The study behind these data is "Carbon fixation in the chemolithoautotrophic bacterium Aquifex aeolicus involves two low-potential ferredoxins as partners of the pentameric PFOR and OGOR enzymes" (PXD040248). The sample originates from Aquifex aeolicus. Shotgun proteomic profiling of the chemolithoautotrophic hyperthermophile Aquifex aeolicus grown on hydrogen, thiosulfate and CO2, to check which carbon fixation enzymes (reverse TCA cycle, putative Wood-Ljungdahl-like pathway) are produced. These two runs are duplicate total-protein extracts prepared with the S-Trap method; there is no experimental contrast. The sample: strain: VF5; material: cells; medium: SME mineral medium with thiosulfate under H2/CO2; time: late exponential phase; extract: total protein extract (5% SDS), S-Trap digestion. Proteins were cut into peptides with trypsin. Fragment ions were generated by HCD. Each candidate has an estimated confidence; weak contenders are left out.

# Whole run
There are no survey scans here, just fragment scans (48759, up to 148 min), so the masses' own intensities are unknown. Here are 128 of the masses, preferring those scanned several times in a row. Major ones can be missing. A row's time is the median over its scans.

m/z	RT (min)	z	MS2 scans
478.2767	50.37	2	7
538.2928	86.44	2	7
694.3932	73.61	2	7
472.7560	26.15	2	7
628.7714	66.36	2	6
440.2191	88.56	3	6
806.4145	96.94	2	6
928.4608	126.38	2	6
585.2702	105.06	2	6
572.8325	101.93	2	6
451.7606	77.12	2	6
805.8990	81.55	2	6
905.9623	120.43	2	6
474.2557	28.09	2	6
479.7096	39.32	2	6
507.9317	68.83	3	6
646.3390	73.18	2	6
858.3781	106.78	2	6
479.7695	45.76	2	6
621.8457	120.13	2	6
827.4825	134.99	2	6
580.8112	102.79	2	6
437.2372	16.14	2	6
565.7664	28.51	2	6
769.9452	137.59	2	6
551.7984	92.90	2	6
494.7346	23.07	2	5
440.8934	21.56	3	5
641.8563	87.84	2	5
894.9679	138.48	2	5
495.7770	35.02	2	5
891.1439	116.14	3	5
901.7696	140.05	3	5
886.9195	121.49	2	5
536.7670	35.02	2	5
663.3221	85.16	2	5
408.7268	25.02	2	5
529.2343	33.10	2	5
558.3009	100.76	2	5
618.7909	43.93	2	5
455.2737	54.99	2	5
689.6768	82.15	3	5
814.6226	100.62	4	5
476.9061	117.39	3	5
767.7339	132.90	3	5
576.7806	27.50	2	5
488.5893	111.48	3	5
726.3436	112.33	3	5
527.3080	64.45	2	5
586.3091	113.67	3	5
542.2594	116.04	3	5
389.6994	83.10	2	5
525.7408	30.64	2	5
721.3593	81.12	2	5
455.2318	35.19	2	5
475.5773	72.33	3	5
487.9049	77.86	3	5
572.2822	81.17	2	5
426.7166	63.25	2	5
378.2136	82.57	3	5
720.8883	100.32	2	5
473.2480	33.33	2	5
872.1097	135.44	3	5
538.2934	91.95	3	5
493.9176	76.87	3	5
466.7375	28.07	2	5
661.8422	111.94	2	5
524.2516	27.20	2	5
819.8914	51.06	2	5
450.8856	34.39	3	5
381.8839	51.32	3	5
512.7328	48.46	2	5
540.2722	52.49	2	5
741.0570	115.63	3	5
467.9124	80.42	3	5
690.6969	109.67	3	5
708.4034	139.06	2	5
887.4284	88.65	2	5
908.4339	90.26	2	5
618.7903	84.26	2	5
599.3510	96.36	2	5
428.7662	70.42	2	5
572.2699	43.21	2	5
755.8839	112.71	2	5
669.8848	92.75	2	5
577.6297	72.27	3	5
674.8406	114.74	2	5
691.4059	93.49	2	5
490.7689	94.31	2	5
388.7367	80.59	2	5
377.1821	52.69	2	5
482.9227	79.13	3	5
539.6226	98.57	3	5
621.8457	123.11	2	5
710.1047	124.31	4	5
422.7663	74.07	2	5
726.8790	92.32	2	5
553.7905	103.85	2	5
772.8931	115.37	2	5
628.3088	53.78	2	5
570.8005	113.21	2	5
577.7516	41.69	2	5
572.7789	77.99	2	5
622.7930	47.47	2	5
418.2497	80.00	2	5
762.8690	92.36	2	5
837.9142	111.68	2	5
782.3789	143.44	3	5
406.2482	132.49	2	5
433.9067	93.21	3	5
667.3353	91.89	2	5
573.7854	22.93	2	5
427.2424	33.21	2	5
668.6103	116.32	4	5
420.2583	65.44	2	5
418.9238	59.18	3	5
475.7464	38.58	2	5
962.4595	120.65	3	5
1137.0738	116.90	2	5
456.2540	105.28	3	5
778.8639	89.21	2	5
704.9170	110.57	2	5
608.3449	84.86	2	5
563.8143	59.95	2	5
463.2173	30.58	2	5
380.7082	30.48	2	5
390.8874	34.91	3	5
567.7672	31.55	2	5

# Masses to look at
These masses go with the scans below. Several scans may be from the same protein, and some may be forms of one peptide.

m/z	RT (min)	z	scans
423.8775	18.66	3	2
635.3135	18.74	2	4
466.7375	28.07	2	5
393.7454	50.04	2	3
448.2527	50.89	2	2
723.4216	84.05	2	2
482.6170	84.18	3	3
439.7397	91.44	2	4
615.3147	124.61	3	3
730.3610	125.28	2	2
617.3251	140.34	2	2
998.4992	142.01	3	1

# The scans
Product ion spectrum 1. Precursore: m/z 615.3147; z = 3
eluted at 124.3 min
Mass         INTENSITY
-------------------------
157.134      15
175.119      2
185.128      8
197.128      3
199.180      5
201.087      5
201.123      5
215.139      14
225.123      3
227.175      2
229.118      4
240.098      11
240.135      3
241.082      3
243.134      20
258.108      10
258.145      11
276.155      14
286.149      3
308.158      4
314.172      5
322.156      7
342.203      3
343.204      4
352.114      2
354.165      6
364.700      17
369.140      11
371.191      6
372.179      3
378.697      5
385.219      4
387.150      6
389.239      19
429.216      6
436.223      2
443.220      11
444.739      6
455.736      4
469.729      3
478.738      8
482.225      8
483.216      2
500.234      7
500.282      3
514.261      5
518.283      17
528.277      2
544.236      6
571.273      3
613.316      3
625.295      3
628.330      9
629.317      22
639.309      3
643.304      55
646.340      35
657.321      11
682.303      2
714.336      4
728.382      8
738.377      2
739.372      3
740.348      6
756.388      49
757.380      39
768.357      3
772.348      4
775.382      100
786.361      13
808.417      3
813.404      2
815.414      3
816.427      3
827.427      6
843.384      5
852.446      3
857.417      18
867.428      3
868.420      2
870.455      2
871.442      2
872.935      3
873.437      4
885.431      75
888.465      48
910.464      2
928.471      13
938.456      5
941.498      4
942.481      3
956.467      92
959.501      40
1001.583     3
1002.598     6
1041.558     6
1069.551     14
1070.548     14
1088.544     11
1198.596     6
Ranked matches: {"VEREELEALEQELEK": "very strong, 99%"}
Source protein: DNA-directed RNA polymerase subunit beta (rpoB, O67762)
Peak labels: [(157.13, "internal-AL-CO"), (185.13, "internal-AL"), (201.09, "internal-EA"), (201.12, "a2"), (215.14, "internal-EL-CO"), (225.12, "internal-EL-H2O"), (229.12, "b2"), (240.10, "internal-EQ-H2O"), (243.13, "internal-EL"), (258.11, "internal-EQ"), (258.15, "y2-H2O"), (276.16, "y2"), (286.15, "internal-ER"), (314.17, "internal-LEA"), (322.16, "b5^2"), (354.17, "internal-EEL-H2O"), (369.14, "internal-EQE-H2O"), (371.19, "internal-LEQ"), (372.18, "internal-EEL"), (378.70, "b6^2"), (385.22, "b3"), (387.15, "internal-EQE"), (389.24, "y3"), (436.22, "y7-NH3^2"), (443.22, "b7^2"), (444.74, "y7^2"), (469.73, "b8-H2O^2"), (478.74, "b8^2"), (500.23, "internal-LEQE"), (514.26, "b4"), (518.28, "y4"), (528.28, "internal-REEL"), (544.24, "internal-EREE"), (625.30, "b5-H2O"), (628.33, "y5-H2O"), (629.32, "y5-NH3"), (643.30, "b5"), (646.34, "y5"), (657.32, "y11-NH3^2"), (738.38, "b6-H2O"), (756.39, "b6"), (775.38, "y6"), (808.42, "y13^2"), (870.46, "y7-H2O"), (871.44, "y7-NH3"), (872.94, "y14^2"), (873.44, "y14^2 isotope"), (885.43, "b7"), (888.47, "y7"), (928.47, "a8"), (938.46, "b8-H2O"), (941.50, "y8-H2O"), (942.48, "y8-NH3"), (956.47, "b8"), (959.50, "y8"), (1041.56, "a9"), (1069.55, "b9"), (1070.55, "b9 isotope"), (1088.54, "y9"), (1198.60, "b10")]

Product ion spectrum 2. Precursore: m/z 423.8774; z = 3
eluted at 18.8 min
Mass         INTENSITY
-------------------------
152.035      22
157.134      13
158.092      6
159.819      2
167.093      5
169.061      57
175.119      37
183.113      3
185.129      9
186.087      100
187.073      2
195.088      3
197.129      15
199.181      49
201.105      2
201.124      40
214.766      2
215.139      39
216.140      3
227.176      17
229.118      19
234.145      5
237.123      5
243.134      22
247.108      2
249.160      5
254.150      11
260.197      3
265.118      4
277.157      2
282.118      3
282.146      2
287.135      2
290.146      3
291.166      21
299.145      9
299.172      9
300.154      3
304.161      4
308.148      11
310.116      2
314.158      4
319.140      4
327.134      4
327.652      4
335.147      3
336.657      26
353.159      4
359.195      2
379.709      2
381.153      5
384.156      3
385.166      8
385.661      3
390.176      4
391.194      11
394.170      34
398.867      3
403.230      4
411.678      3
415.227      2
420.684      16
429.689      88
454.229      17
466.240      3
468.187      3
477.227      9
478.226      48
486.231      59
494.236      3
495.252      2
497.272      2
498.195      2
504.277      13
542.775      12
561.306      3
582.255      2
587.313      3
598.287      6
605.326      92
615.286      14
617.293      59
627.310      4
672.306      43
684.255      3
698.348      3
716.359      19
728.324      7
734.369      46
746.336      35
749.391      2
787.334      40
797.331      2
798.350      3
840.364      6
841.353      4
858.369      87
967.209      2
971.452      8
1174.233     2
Ranked matches: {"GQIIADGHSTDR": "very strong, 99%"}
Source protein: DNA-directed RNA polymerase subunit beta (rpoB, O67762)
Peak labels: [(157.13, "internal-IA-CO"), (158.09, "a2"), (167.09, "internal-GH-CO"), (169.06, "b2-NH3"), (175.12, "y1"), (185.13, "internal-IA"), (186.09, "b2"), (187.07, "internal-AD"), (195.09, "internal-GH"), (199.18, "internal-II-CO"), (227.18, "internal-II"), (282.12, "internal-GHS"), (282.15, "b3-NH3"), (290.15, "y2"), (299.17, "b3"), (300.15, "internal-IAD"), (308.15, "y5^2"), (310.12, "internal-DGH"), (327.65, "y6-H2O^2"), (336.66, "y6^2"), (381.15, "internal-ADGH"), (385.17, "y7-H2O^2"), (385.66, "y7-NH3^2"), (391.19, "y3"), (394.17, "y7^2"), (420.68, "y8-H2O^2"), (429.69, "y8^2"), (477.23, "y9-H2O^2"), (478.23, "y4"), (486.23, "y9^2"), (542.78, "y10^2"), (598.29, "y11-NH3^2"), (615.29, "y5"), (672.31, "y6"), (787.33, "y7"), (840.36, "y8-H2O"), (858.37, "y8"), (971.45, "y9")]
Probably mixed in: VEYYGSK, 2+, precursor 423.21. Ions: b2 229.12, y2 234.15, y3 291.17, y4 454.23, y5 617.29, y6 746.34

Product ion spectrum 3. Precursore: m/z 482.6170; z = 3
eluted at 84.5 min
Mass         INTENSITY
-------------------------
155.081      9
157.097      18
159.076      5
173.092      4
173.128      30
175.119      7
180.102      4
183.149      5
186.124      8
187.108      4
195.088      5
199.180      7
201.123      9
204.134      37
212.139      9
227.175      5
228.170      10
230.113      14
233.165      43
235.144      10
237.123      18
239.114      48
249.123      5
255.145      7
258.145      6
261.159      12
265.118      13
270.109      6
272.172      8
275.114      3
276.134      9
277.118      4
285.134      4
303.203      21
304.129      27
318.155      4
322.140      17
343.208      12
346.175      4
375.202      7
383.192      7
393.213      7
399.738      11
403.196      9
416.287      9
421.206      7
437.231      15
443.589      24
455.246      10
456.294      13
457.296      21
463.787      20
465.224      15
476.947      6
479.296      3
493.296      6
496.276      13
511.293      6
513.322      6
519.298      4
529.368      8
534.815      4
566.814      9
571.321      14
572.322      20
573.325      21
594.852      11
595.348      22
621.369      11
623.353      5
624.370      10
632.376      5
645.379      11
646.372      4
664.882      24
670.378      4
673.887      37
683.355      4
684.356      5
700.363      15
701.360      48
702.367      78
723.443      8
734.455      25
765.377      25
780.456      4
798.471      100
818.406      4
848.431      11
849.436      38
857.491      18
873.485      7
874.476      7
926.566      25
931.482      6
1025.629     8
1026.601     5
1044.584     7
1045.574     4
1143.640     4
Ranked matches: {"VGTYVKPGDILVGK": "very strong, 99%"}
Source protein: DNA-directed RNA polymerase subunit beta (rpoB, O67762)
Peak labels: [(157.10, "b2"), (186.12, "y2-H2O"), (187.11, "y2-NH3"), (204.13, "y2"), (258.15, "b3"), (270.11, "internal-PGD"), (303.20, "y3"), (304.13, "internal-GTY-H2O"), (322.14, "internal-GTY"), (383.19, "internal-PGDI"), (393.21, "b8-NH3^2"), (399.74, "y8^2"), (403.20, "b4-H2O"), (416.29, "y4"), (421.21, "b4"), (463.79, "y9^2"), (496.28, "internal-PGDIL"), (513.32, "y10^2"), (529.37, "y5"), (572.32, "b11^2"), (594.85, "y11^2"), (595.35, "internal-PGDILV"), (645.38, "y12^2"), (664.88, "y13-H2O^2"), (673.89, "y13^2"), (780.46, "y8-H2O"), (798.47, "y8"), (926.57, "y9"), (1025.63, "y10"), (1143.64, "b11")]

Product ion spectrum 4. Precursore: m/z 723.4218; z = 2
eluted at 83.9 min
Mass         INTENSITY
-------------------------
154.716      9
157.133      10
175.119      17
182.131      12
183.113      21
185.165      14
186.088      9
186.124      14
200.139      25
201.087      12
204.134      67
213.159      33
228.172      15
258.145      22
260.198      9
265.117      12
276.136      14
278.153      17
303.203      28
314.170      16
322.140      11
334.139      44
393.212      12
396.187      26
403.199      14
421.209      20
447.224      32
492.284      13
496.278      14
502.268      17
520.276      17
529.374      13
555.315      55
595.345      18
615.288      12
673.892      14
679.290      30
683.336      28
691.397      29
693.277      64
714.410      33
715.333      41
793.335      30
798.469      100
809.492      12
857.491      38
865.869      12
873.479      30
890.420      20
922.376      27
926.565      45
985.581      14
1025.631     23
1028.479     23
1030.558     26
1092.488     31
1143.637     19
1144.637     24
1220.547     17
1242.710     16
Same neutral mass as scan 3, in a different charge state. Shared peaks include that scan's b11, y2, y3, y5, y8, y9, y10 and y13^2.
Ranked matches: {"VGTYVKPGDILVGK": "very strong, 99%"}
Source protein: DNA-directed RNA polymerase subunit beta (rpoB, O67762)
Peak labels: [(186.12, "y2-H2O"), (204.13, "y2"), (258.15, "b3"), (303.20, "y3"), (322.14, "internal-GTY"), (393.21, "b8-NH3^2"), (403.20, "b4-H2O"), (421.21, "b4"), (492.28, "a5"), (496.28, "internal-PGDIL"), (502.27, "b5-H2O"), (520.28, "b5"), (529.37, "y5"), (595.35, "internal-PGDILV"), (673.89, "y13^2"), (714.41, "parent-H2O^2"), (798.47, "y8"), (926.57, "y9"), (1025.63, "y10"), (1030.56, "b10"), (1143.64, "b11"), (1144.64, "b11 isotope"), (1242.71, "b12")]
Probably mixed in: QVQGLENPMEM[Oxidation]R, 2+, precursor 724.34. Ions: y1 175.12, y5 679.29, y6 793.34, y7 922.38, y9 1092.49, y10 1220.55

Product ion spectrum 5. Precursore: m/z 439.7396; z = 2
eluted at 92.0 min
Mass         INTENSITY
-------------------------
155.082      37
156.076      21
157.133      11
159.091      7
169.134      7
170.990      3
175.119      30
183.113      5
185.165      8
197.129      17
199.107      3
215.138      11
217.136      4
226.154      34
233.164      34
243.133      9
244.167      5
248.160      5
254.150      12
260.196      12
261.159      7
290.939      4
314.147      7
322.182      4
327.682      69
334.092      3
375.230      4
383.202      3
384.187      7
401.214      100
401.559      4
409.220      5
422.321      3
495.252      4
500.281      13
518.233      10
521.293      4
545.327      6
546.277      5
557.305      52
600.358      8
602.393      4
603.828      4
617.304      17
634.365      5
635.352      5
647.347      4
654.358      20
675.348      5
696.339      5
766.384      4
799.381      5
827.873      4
Ranked matches: {"[Gln->pyro-Glu]-QIPGVPER": "very strong, 99%"}
Source protein: DNA-directed RNA polymerase subunit beta (rpoB, O67762)
Peak labels: [(155.08, "internal-PG"), (175.12, "y1"), (197.13, "a2"), (254.15, "internal-PGV"), (327.68, "y6^2"), (383.20, "y3-H2O"), (384.19, "y3-NH3"), (401.21, "y3"), (500.28, "y4"), (557.31, "y5"), (654.36, "y6")]

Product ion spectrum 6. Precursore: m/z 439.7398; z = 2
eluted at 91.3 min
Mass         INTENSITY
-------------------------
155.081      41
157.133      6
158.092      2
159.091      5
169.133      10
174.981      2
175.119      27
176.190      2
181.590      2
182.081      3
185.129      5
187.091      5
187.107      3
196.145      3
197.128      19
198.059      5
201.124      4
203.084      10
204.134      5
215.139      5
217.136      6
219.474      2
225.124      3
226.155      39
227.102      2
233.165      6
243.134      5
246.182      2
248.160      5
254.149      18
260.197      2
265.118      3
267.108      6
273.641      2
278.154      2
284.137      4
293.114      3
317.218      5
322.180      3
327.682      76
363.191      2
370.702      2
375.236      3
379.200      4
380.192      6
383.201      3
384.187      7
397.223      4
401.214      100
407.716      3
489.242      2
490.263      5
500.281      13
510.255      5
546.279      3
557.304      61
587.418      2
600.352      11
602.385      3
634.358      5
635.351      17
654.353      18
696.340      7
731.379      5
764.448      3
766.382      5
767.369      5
The same precursor as scan 5. Recurring here: that scan's y1, y3, y4, y5, y6 and y6^2.
Ranked matches: {"[Gln->pyro-Glu]-QIPGVPER": "very strong, 99%"}
Source protein: DNA-directed RNA polymerase subunit beta (rpoB, O67762)
Peak labels: [(155.08, "internal-PG"), (158.09, "y1-NH3"), (175.12, "y1"), (197.13, "a2"), (225.12, "b2"), (227.10, "internal-PE"), (254.15, "internal-PGV"), (322.18, "b3"), (327.68, "y6^2"), (379.20, "b4"), (383.20, "y3-H2O"), (384.19, "y3-NH3"), (401.21, "y3"), (500.28, "y4"), (557.30, "y5"), (654.35, "y6")]

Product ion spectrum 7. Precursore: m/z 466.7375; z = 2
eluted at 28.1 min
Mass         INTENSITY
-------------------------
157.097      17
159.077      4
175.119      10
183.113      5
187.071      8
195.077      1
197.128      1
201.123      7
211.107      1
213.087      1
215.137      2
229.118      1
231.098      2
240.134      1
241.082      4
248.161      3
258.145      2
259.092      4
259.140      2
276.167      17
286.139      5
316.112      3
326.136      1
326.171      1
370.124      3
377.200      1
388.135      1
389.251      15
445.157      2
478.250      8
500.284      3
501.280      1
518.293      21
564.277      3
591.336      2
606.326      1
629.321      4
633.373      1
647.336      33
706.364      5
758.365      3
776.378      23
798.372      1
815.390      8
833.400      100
Ranked matches: {"VGEEEITR": "very strong, 99%"}
Source protein: DNA-directed RNA polymerase subunit beta (rpoB, O67762)
Peak labels: [(157.10, "b2"), (159.08, "internal-GE-CO"), (175.12, "y1"), (187.07, "internal-GE"), (197.13, "internal-IT-H2O"), (215.14, "internal-IT"), (231.10, "internal-EE-CO"), (241.08, "internal-EE-H2O"), (258.15, "a3"), (259.09, "internal-EE"), (259.14, "y2-NH3"), (276.17, "y2"), (286.14, "b3"), (316.11, "internal-GEE"), (370.12, "internal-EEE-H2O"), (388.14, "internal-EEE"), (389.25, "y3"), (445.16, "internal-GEEE"), (500.28, "y4-H2O"), (518.29, "y4"), (629.32, "y5-H2O"), (647.34, "y5"), (776.38, "y6"), (815.39, "y7-H2O"), (833.40, "y7")]

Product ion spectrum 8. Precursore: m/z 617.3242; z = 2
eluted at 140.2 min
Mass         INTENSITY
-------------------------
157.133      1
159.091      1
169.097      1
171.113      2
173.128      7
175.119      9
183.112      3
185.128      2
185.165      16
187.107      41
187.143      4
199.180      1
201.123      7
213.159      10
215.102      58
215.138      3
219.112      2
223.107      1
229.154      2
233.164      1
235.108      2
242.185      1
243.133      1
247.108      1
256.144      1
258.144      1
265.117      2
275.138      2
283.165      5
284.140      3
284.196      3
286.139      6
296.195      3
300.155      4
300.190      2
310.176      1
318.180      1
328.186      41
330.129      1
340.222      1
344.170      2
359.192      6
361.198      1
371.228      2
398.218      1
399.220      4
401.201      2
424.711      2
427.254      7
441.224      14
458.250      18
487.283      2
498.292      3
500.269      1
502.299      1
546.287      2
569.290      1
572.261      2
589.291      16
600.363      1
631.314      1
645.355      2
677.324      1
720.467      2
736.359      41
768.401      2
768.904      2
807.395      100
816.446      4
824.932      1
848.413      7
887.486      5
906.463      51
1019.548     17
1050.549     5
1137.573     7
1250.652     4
Ranked matches: {"DVLVAFMPWR": "very strong, 99%"}
Source protein: DNA-directed RNA polymerase subunit beta (rpoB, O67762)
Peak labels: [(159.09, "Imm-W"), (171.11, "internal-VA"), (175.12, "y1"), (185.17, "internal-VL-CO"), (187.11, "a2"), (213.16, "internal-VL"), (215.10, "b2"), (219.11, "internal-AF"), (256.14, "internal-PW-CO"), (284.14, "internal-PW"), (284.20, "internal-LVA"), (300.19, "a3"), (310.18, "b3-H2O"), (318.18, "internal-VAF"), (328.19, "b3"), (344.17, "y2-NH3"), (361.20, "y2"), (427.25, "b4"), (441.22, "y3-NH3"), (458.25, "y3"), (498.29, "b5"), (572.26, "y4-NH3"), (589.29, "y4"), (645.36, "b6"), (736.36, "y5"), (807.40, "y6"), (906.46, "y7"), (1019.55, "y8")]
Probably mixed in: VTLADVLSYASELKPDK, 3+, precursor 617.00. Ions: b2 201.12, y3 359.19, y4 487.28, b5 500.27, y7 816.45, y8 887.49, y9 1050.55, y10 1137.57

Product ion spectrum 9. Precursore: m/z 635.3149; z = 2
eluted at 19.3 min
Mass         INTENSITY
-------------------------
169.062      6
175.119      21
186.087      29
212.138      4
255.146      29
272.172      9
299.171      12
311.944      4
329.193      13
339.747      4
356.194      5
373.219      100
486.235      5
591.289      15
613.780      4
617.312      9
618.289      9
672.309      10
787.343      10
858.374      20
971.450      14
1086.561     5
Same neutral mass as scan 2, in a different charge state and at about the same time. Recurring here: scan 2's b2, b3, y1, y6, y7, y8, y9 and y9^2.
Ranked matches: {"GQIIADGHSTDR": "very strong, 99%"}
Source protein: DNA-directed RNA polymerase subunit beta (rpoB, O67762)
Peak labels: [(169.06, "b2-NH3"), (175.12, "y1"), (186.09, "b2"), (299.17, "b3"), (486.24, "y9^2"), (672.31, "y6"), (787.34, "y7"), (858.37, "y8"), (971.45, "y9")]

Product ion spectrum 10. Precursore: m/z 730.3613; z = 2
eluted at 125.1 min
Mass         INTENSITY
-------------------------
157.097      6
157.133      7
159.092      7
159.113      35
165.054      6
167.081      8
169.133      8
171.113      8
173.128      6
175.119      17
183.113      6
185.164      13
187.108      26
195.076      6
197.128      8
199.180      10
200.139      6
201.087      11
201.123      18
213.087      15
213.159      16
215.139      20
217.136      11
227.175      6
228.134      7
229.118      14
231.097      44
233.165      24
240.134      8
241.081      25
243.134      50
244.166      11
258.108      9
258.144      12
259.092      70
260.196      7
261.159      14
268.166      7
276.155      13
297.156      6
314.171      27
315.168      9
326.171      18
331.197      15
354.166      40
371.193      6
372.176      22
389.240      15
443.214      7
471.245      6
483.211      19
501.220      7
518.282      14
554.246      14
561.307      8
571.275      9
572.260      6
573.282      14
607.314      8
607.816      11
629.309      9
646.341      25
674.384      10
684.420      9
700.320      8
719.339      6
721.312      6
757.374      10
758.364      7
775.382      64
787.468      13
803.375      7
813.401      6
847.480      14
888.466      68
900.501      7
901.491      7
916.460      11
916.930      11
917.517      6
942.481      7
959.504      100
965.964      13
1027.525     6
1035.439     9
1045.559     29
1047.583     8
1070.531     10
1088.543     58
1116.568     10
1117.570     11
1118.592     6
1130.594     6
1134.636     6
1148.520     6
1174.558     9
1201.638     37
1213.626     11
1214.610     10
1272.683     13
Against scan 1, the neutral mass is about 384.21 Da lighter. The peaks in common include scan 1's y2, y3, y4, y5, y6, y7, y8 and y9. Shifted by that mass: that scan's b5 to 259.09 (b2 here), b6 to 372.18 (b3 here), b7 to 501.22 (b4 here), b8 to 572.26 (b5 here).
Ranked matches: {"EELEALEQELEK": "very strong, 99%"}
Source protein: DNA-directed RNA polymerase subunit beta (rpoB, O67762)
Peak labels: [(201.09, "internal-EA"), (215.14, "internal-EL-CO"), (231.10, "a2"), (241.08, "b2-H2O"), (243.13, "internal-EL"), (258.11, "internal-EQ"), (258.14, "y2-H2O"), (259.09, "b2"), (276.16, "y2"), (314.17, "internal-LEA"), (354.17, "b3-H2O"), (371.19, "internal-LEQ"), (372.18, "b3"), (389.24, "y3"), (443.21, "internal-ELEA"), (471.25, "y8-H2O^2"), (483.21, "b4-H2O"), (501.22, "b4"), (518.28, "y4"), (554.25, "b5-H2O"), (572.26, "b5"), (629.31, "y5-NH3"), (646.34, "y5"), (757.37, "y6-H2O"), (758.36, "y6-NH3"), (775.38, "y6"), (888.47, "y7"), (942.48, "y8-NH3"), (959.50, "y8"), (1070.53, "y9-H2O"), (1088.54, "y9"), (1201.64, "y10")]

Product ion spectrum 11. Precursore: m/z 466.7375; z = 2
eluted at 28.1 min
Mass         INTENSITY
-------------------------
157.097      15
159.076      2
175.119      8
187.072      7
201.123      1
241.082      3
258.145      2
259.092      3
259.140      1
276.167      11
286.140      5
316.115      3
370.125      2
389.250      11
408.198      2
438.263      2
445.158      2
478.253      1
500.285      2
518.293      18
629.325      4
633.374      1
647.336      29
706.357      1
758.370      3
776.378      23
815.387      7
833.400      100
Same precursor as scan 7 and at about the same time. The peaks in common include that scan's b3, y1, y2, y3, y4, y5, y6 and y7.
Ranked matches: {"VGEEEITR": "very strong, 99%"}
Source protein: DNA-directed RNA polymerase subunit beta (rpoB, O67762)
Peak labels: [(157.10, "b2"), (159.08, "internal-GE-CO"), (175.12, "y1"), (187.07, "internal-GE"), (241.08, "internal-EE-H2O"), (258.15, "a3"), (259.09, "internal-EE"), (259.14, "y2-NH3"), (276.17, "y2"), (286.14, "b3"), (316.12, "internal-GEE"), (389.25, "y3"), (408.20, "y7-H2O^2"), (445.16, "internal-GEEE"), (500.29, "y4-H2O"), (518.29, "y4"), (629.33, "y5-H2O"), (647.34, "y5"), (776.38, "y6"), (815.39, "y7-H2O"), (833.40, "y7")]

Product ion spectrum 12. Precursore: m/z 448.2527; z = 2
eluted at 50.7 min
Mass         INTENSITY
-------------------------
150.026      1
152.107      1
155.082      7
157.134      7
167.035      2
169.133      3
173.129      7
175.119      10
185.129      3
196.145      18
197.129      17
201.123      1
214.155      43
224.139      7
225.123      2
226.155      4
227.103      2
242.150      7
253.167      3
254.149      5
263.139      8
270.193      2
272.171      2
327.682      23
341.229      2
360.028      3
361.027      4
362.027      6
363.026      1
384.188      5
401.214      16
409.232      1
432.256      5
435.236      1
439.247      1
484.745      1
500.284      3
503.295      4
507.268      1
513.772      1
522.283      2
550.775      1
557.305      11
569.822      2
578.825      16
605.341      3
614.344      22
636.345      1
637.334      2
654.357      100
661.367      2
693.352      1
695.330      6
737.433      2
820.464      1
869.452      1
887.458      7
Relative to scan 6, this peptide measures about 17.03 Da heavier. Shared peaks include that scan's y1, y3, y4, y5, y6 and y6^2. Moved by the same mass: that scan's b2 to 242.15.
Ranked matches: {"QIPGVPER": "very strong, 99%"}
Source protein: DNA-directed RNA polymerase subunit beta (rpoB, O67762)
Peak labels: [(155.08, "internal-PG"), (169.13, "internal-VP-CO"), (175.12, "y1"), (197.13, "internal-VP"), (214.16, "a2"), (224.14, "b2-H2O"), (225.12, "b2-NH3"), (227.10, "internal-PE"), (242.15, "b2"), (254.15, "internal-PGV"), (327.68, "y6^2"), (384.19, "y3-NH3"), (401.21, "y3"), (439.25, "parent-H2O^2"), (500.28, "y4"), (557.31, "y5"), (636.35, "y6-H2O"), (637.33, "y6-NH3"), (654.36, "y6")]
Probably mixed in: LALRPEGTAGTVR, 3+, precursor 447.59. Ions: b2 185.13, y4 432.26, y5 503.30, y7 661.37, b7 737.43, y9 887.46

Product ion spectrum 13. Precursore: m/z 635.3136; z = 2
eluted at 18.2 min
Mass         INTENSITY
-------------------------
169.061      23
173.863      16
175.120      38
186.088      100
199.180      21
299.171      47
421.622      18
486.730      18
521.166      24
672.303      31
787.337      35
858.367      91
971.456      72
Same neutral mass as scan 2, at another charge. Recurring here: scan 2's b2, b3, y1, y6, y7, y8 and y9.
Ranked matches: {"GQIIADGHSTDR": "very strong, 99%"}
Source protein: DNA-directed RNA polymerase subunit beta (rpoB, O67762)
Peak labels: [(169.06, "b2-NH3"), (175.12, "y1"), (186.09, "b2"), (299.17, "b3"), (672.30, "y6"), (787.34, "y7"), (858.37, "y8"), (971.46, "y9")]

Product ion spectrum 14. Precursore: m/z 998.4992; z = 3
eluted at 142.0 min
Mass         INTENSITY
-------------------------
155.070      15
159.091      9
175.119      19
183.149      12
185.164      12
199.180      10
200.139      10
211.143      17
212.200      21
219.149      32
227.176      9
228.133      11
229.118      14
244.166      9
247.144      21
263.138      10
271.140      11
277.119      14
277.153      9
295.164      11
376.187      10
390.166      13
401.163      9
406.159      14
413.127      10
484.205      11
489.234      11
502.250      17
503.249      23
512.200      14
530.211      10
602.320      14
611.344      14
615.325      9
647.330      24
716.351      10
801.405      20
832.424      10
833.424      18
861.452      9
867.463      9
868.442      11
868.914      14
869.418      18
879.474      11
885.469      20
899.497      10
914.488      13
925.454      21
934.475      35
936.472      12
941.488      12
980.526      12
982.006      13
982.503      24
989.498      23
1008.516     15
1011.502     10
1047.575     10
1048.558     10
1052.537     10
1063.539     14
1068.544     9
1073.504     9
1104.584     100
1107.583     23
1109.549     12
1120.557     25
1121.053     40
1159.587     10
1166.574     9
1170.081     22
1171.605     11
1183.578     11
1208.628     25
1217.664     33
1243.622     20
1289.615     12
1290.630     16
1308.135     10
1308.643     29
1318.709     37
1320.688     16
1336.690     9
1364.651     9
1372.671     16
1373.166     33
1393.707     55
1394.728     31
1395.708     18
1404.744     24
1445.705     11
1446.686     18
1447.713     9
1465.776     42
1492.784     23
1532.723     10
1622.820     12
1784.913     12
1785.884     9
Ranked matches: {"VFEEFVNYILGRPENFFEDEDLIR with an M+3 precursor": "strong, 90%"}
Source protein: DNA-directed RNA polymerase subunit beta (rpoB, O67762)
Peak labels: [(175.12, "y1"), (219.15, "a2"), (247.14, "b2"), (376.19, "b3"), (868.91, "y14^2"), (869.42, "y14^2 isotope"), (925.45, "y15^2"), (982.01, "y16^2"), (982.50, "y16^2 isotope"), (1063.54, "y17^2"), (1120.56, "y18^2"), (1121.05, "y18^2 isotope"), (1170.08, "y19^2"), (1183.58, "y9"), (1243.62, "y20^2"), (1308.14, "y21^2"), (1308.64, "y21^2 isotope"), (1372.67, "y22^2"), (1373.17, "y22^2 isotope")]

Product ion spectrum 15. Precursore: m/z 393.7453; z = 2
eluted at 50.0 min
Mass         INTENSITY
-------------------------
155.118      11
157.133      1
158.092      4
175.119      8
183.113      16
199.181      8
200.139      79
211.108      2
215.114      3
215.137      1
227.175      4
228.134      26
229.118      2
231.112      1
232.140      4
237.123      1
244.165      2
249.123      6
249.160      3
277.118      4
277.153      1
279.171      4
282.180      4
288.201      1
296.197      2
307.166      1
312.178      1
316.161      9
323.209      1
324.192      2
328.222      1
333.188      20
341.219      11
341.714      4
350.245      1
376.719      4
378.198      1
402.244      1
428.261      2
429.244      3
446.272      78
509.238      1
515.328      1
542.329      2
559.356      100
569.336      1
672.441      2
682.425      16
Ranked matches: {"NLIITGR": "very strong, 99%"}
Source protein: DNA-directed RNA polymerase subunit beta (rpoB, O67762)
Peak labels: [(158.09, "y1-NH3"), (175.12, "y1"), (199.18, "internal-LI-CO"), (200.14, "a2"), (211.11, "b2-NH3"), (215.11, "y2-NH3"), (227.18, "internal-LI"), (228.13, "b2"), (232.14, "y2"), (316.16, "y3-NH3"), (323.21, "b3-H2O"), (324.19, "b3-NH3"), (328.22, "internal-IIT"), (333.19, "y3"), (341.22, "b3"), (428.26, "y4-H2O"), (429.24, "y4-NH3"), (446.27, "y4"), (542.33, "y5-NH3"), (559.36, "y5"), (672.44, "y6")]

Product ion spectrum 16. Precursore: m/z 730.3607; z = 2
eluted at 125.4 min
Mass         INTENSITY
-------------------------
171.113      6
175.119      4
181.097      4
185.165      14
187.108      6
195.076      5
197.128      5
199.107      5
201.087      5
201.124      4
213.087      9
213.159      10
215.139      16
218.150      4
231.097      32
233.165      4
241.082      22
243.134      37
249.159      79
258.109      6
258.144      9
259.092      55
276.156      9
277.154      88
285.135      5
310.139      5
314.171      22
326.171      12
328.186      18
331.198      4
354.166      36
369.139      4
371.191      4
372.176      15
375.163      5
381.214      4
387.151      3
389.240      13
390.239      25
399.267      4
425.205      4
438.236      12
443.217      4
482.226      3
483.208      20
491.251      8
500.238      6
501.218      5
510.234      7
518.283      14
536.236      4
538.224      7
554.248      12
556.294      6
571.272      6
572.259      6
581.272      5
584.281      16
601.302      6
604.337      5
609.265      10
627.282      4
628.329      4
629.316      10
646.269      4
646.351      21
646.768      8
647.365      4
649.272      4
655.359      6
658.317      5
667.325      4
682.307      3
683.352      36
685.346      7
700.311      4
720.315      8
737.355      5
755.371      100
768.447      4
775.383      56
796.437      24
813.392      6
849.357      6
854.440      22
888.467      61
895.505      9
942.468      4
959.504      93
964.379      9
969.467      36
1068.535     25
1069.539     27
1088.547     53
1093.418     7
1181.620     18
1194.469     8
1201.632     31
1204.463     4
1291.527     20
Same precursor as scan 10 and at about the same time. The peaks in common include that scan's y2, y3, y4, y6, y7, y8, y9 and y10.
Ranked matches: {"EELEALEQELEK": "very strong, 99%"}
Source protein: DNA-directed RNA polymerase subunit beta (rpoB, O67762)
Peak labels: [(231.10, "a2"), (241.08, "b2-H2O"), (258.14, "y2-H2O"), (259.09, "b2"), (276.16, "y2"), (314.17, "internal-LEA"), (354.17, "b3-H2O"), (369.14, "internal-EQE-H2O"), (371.19, "internal-LEQ"), (372.18, "b3"), (387.15, "internal-EQE"), (389.24, "y3"), (483.21, "b4-H2O"), (500.24, "internal-LEQE"), (501.22, "b4"), (518.28, "y4"), (554.25, "b5-H2O"), (572.26, "b5"), (628.33, "y5-H2O"), (629.32, "y5-NH3"), (667.33, "b6-H2O"), (685.35, "b6"), (775.38, "y6"), (888.47, "y7"), (959.50, "y8"), (1088.55, "y9"), (1201.63, "y10")]

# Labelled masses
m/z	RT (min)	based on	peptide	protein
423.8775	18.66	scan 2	GQIIADGHSTDR	rpoB
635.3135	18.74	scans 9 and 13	GQIIADGHSTDR	rpoB
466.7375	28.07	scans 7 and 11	VGEEEITR	rpoB
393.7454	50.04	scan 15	NLIITGR	rpoB
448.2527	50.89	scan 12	QIPGVPER	rpoB
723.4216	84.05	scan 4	VGTYVKPGDILVGK	rpoB
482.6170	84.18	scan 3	VGTYVKPGDILVGK	rpoB
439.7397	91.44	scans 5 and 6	[Gln->pyro-Glu]-QIPGVPER	rpoB
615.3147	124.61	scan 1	VEREELEALEQELEK	rpoB
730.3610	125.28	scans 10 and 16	EELEALEQELEK	rpoB
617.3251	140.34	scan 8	DVLVAFMPWR	rpoB
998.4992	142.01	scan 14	VFEEFVNYILGRPENFFEDEDLIR with an M+3 precursor	rpoB

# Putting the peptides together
- Scans 1, 2, 3, 4, 5, 6, 7, 8, 9, 10, 11, 12, 13, 14, 15 and 16: 9 peptides of DNA-directed RNA polymerase subunit beta (rpoB, O67762). These scans cover residues 864-875, 883-892, 929-944, 957-970, 1033-1047, 1050-1056 and 1090-1113 of its 1468 residues.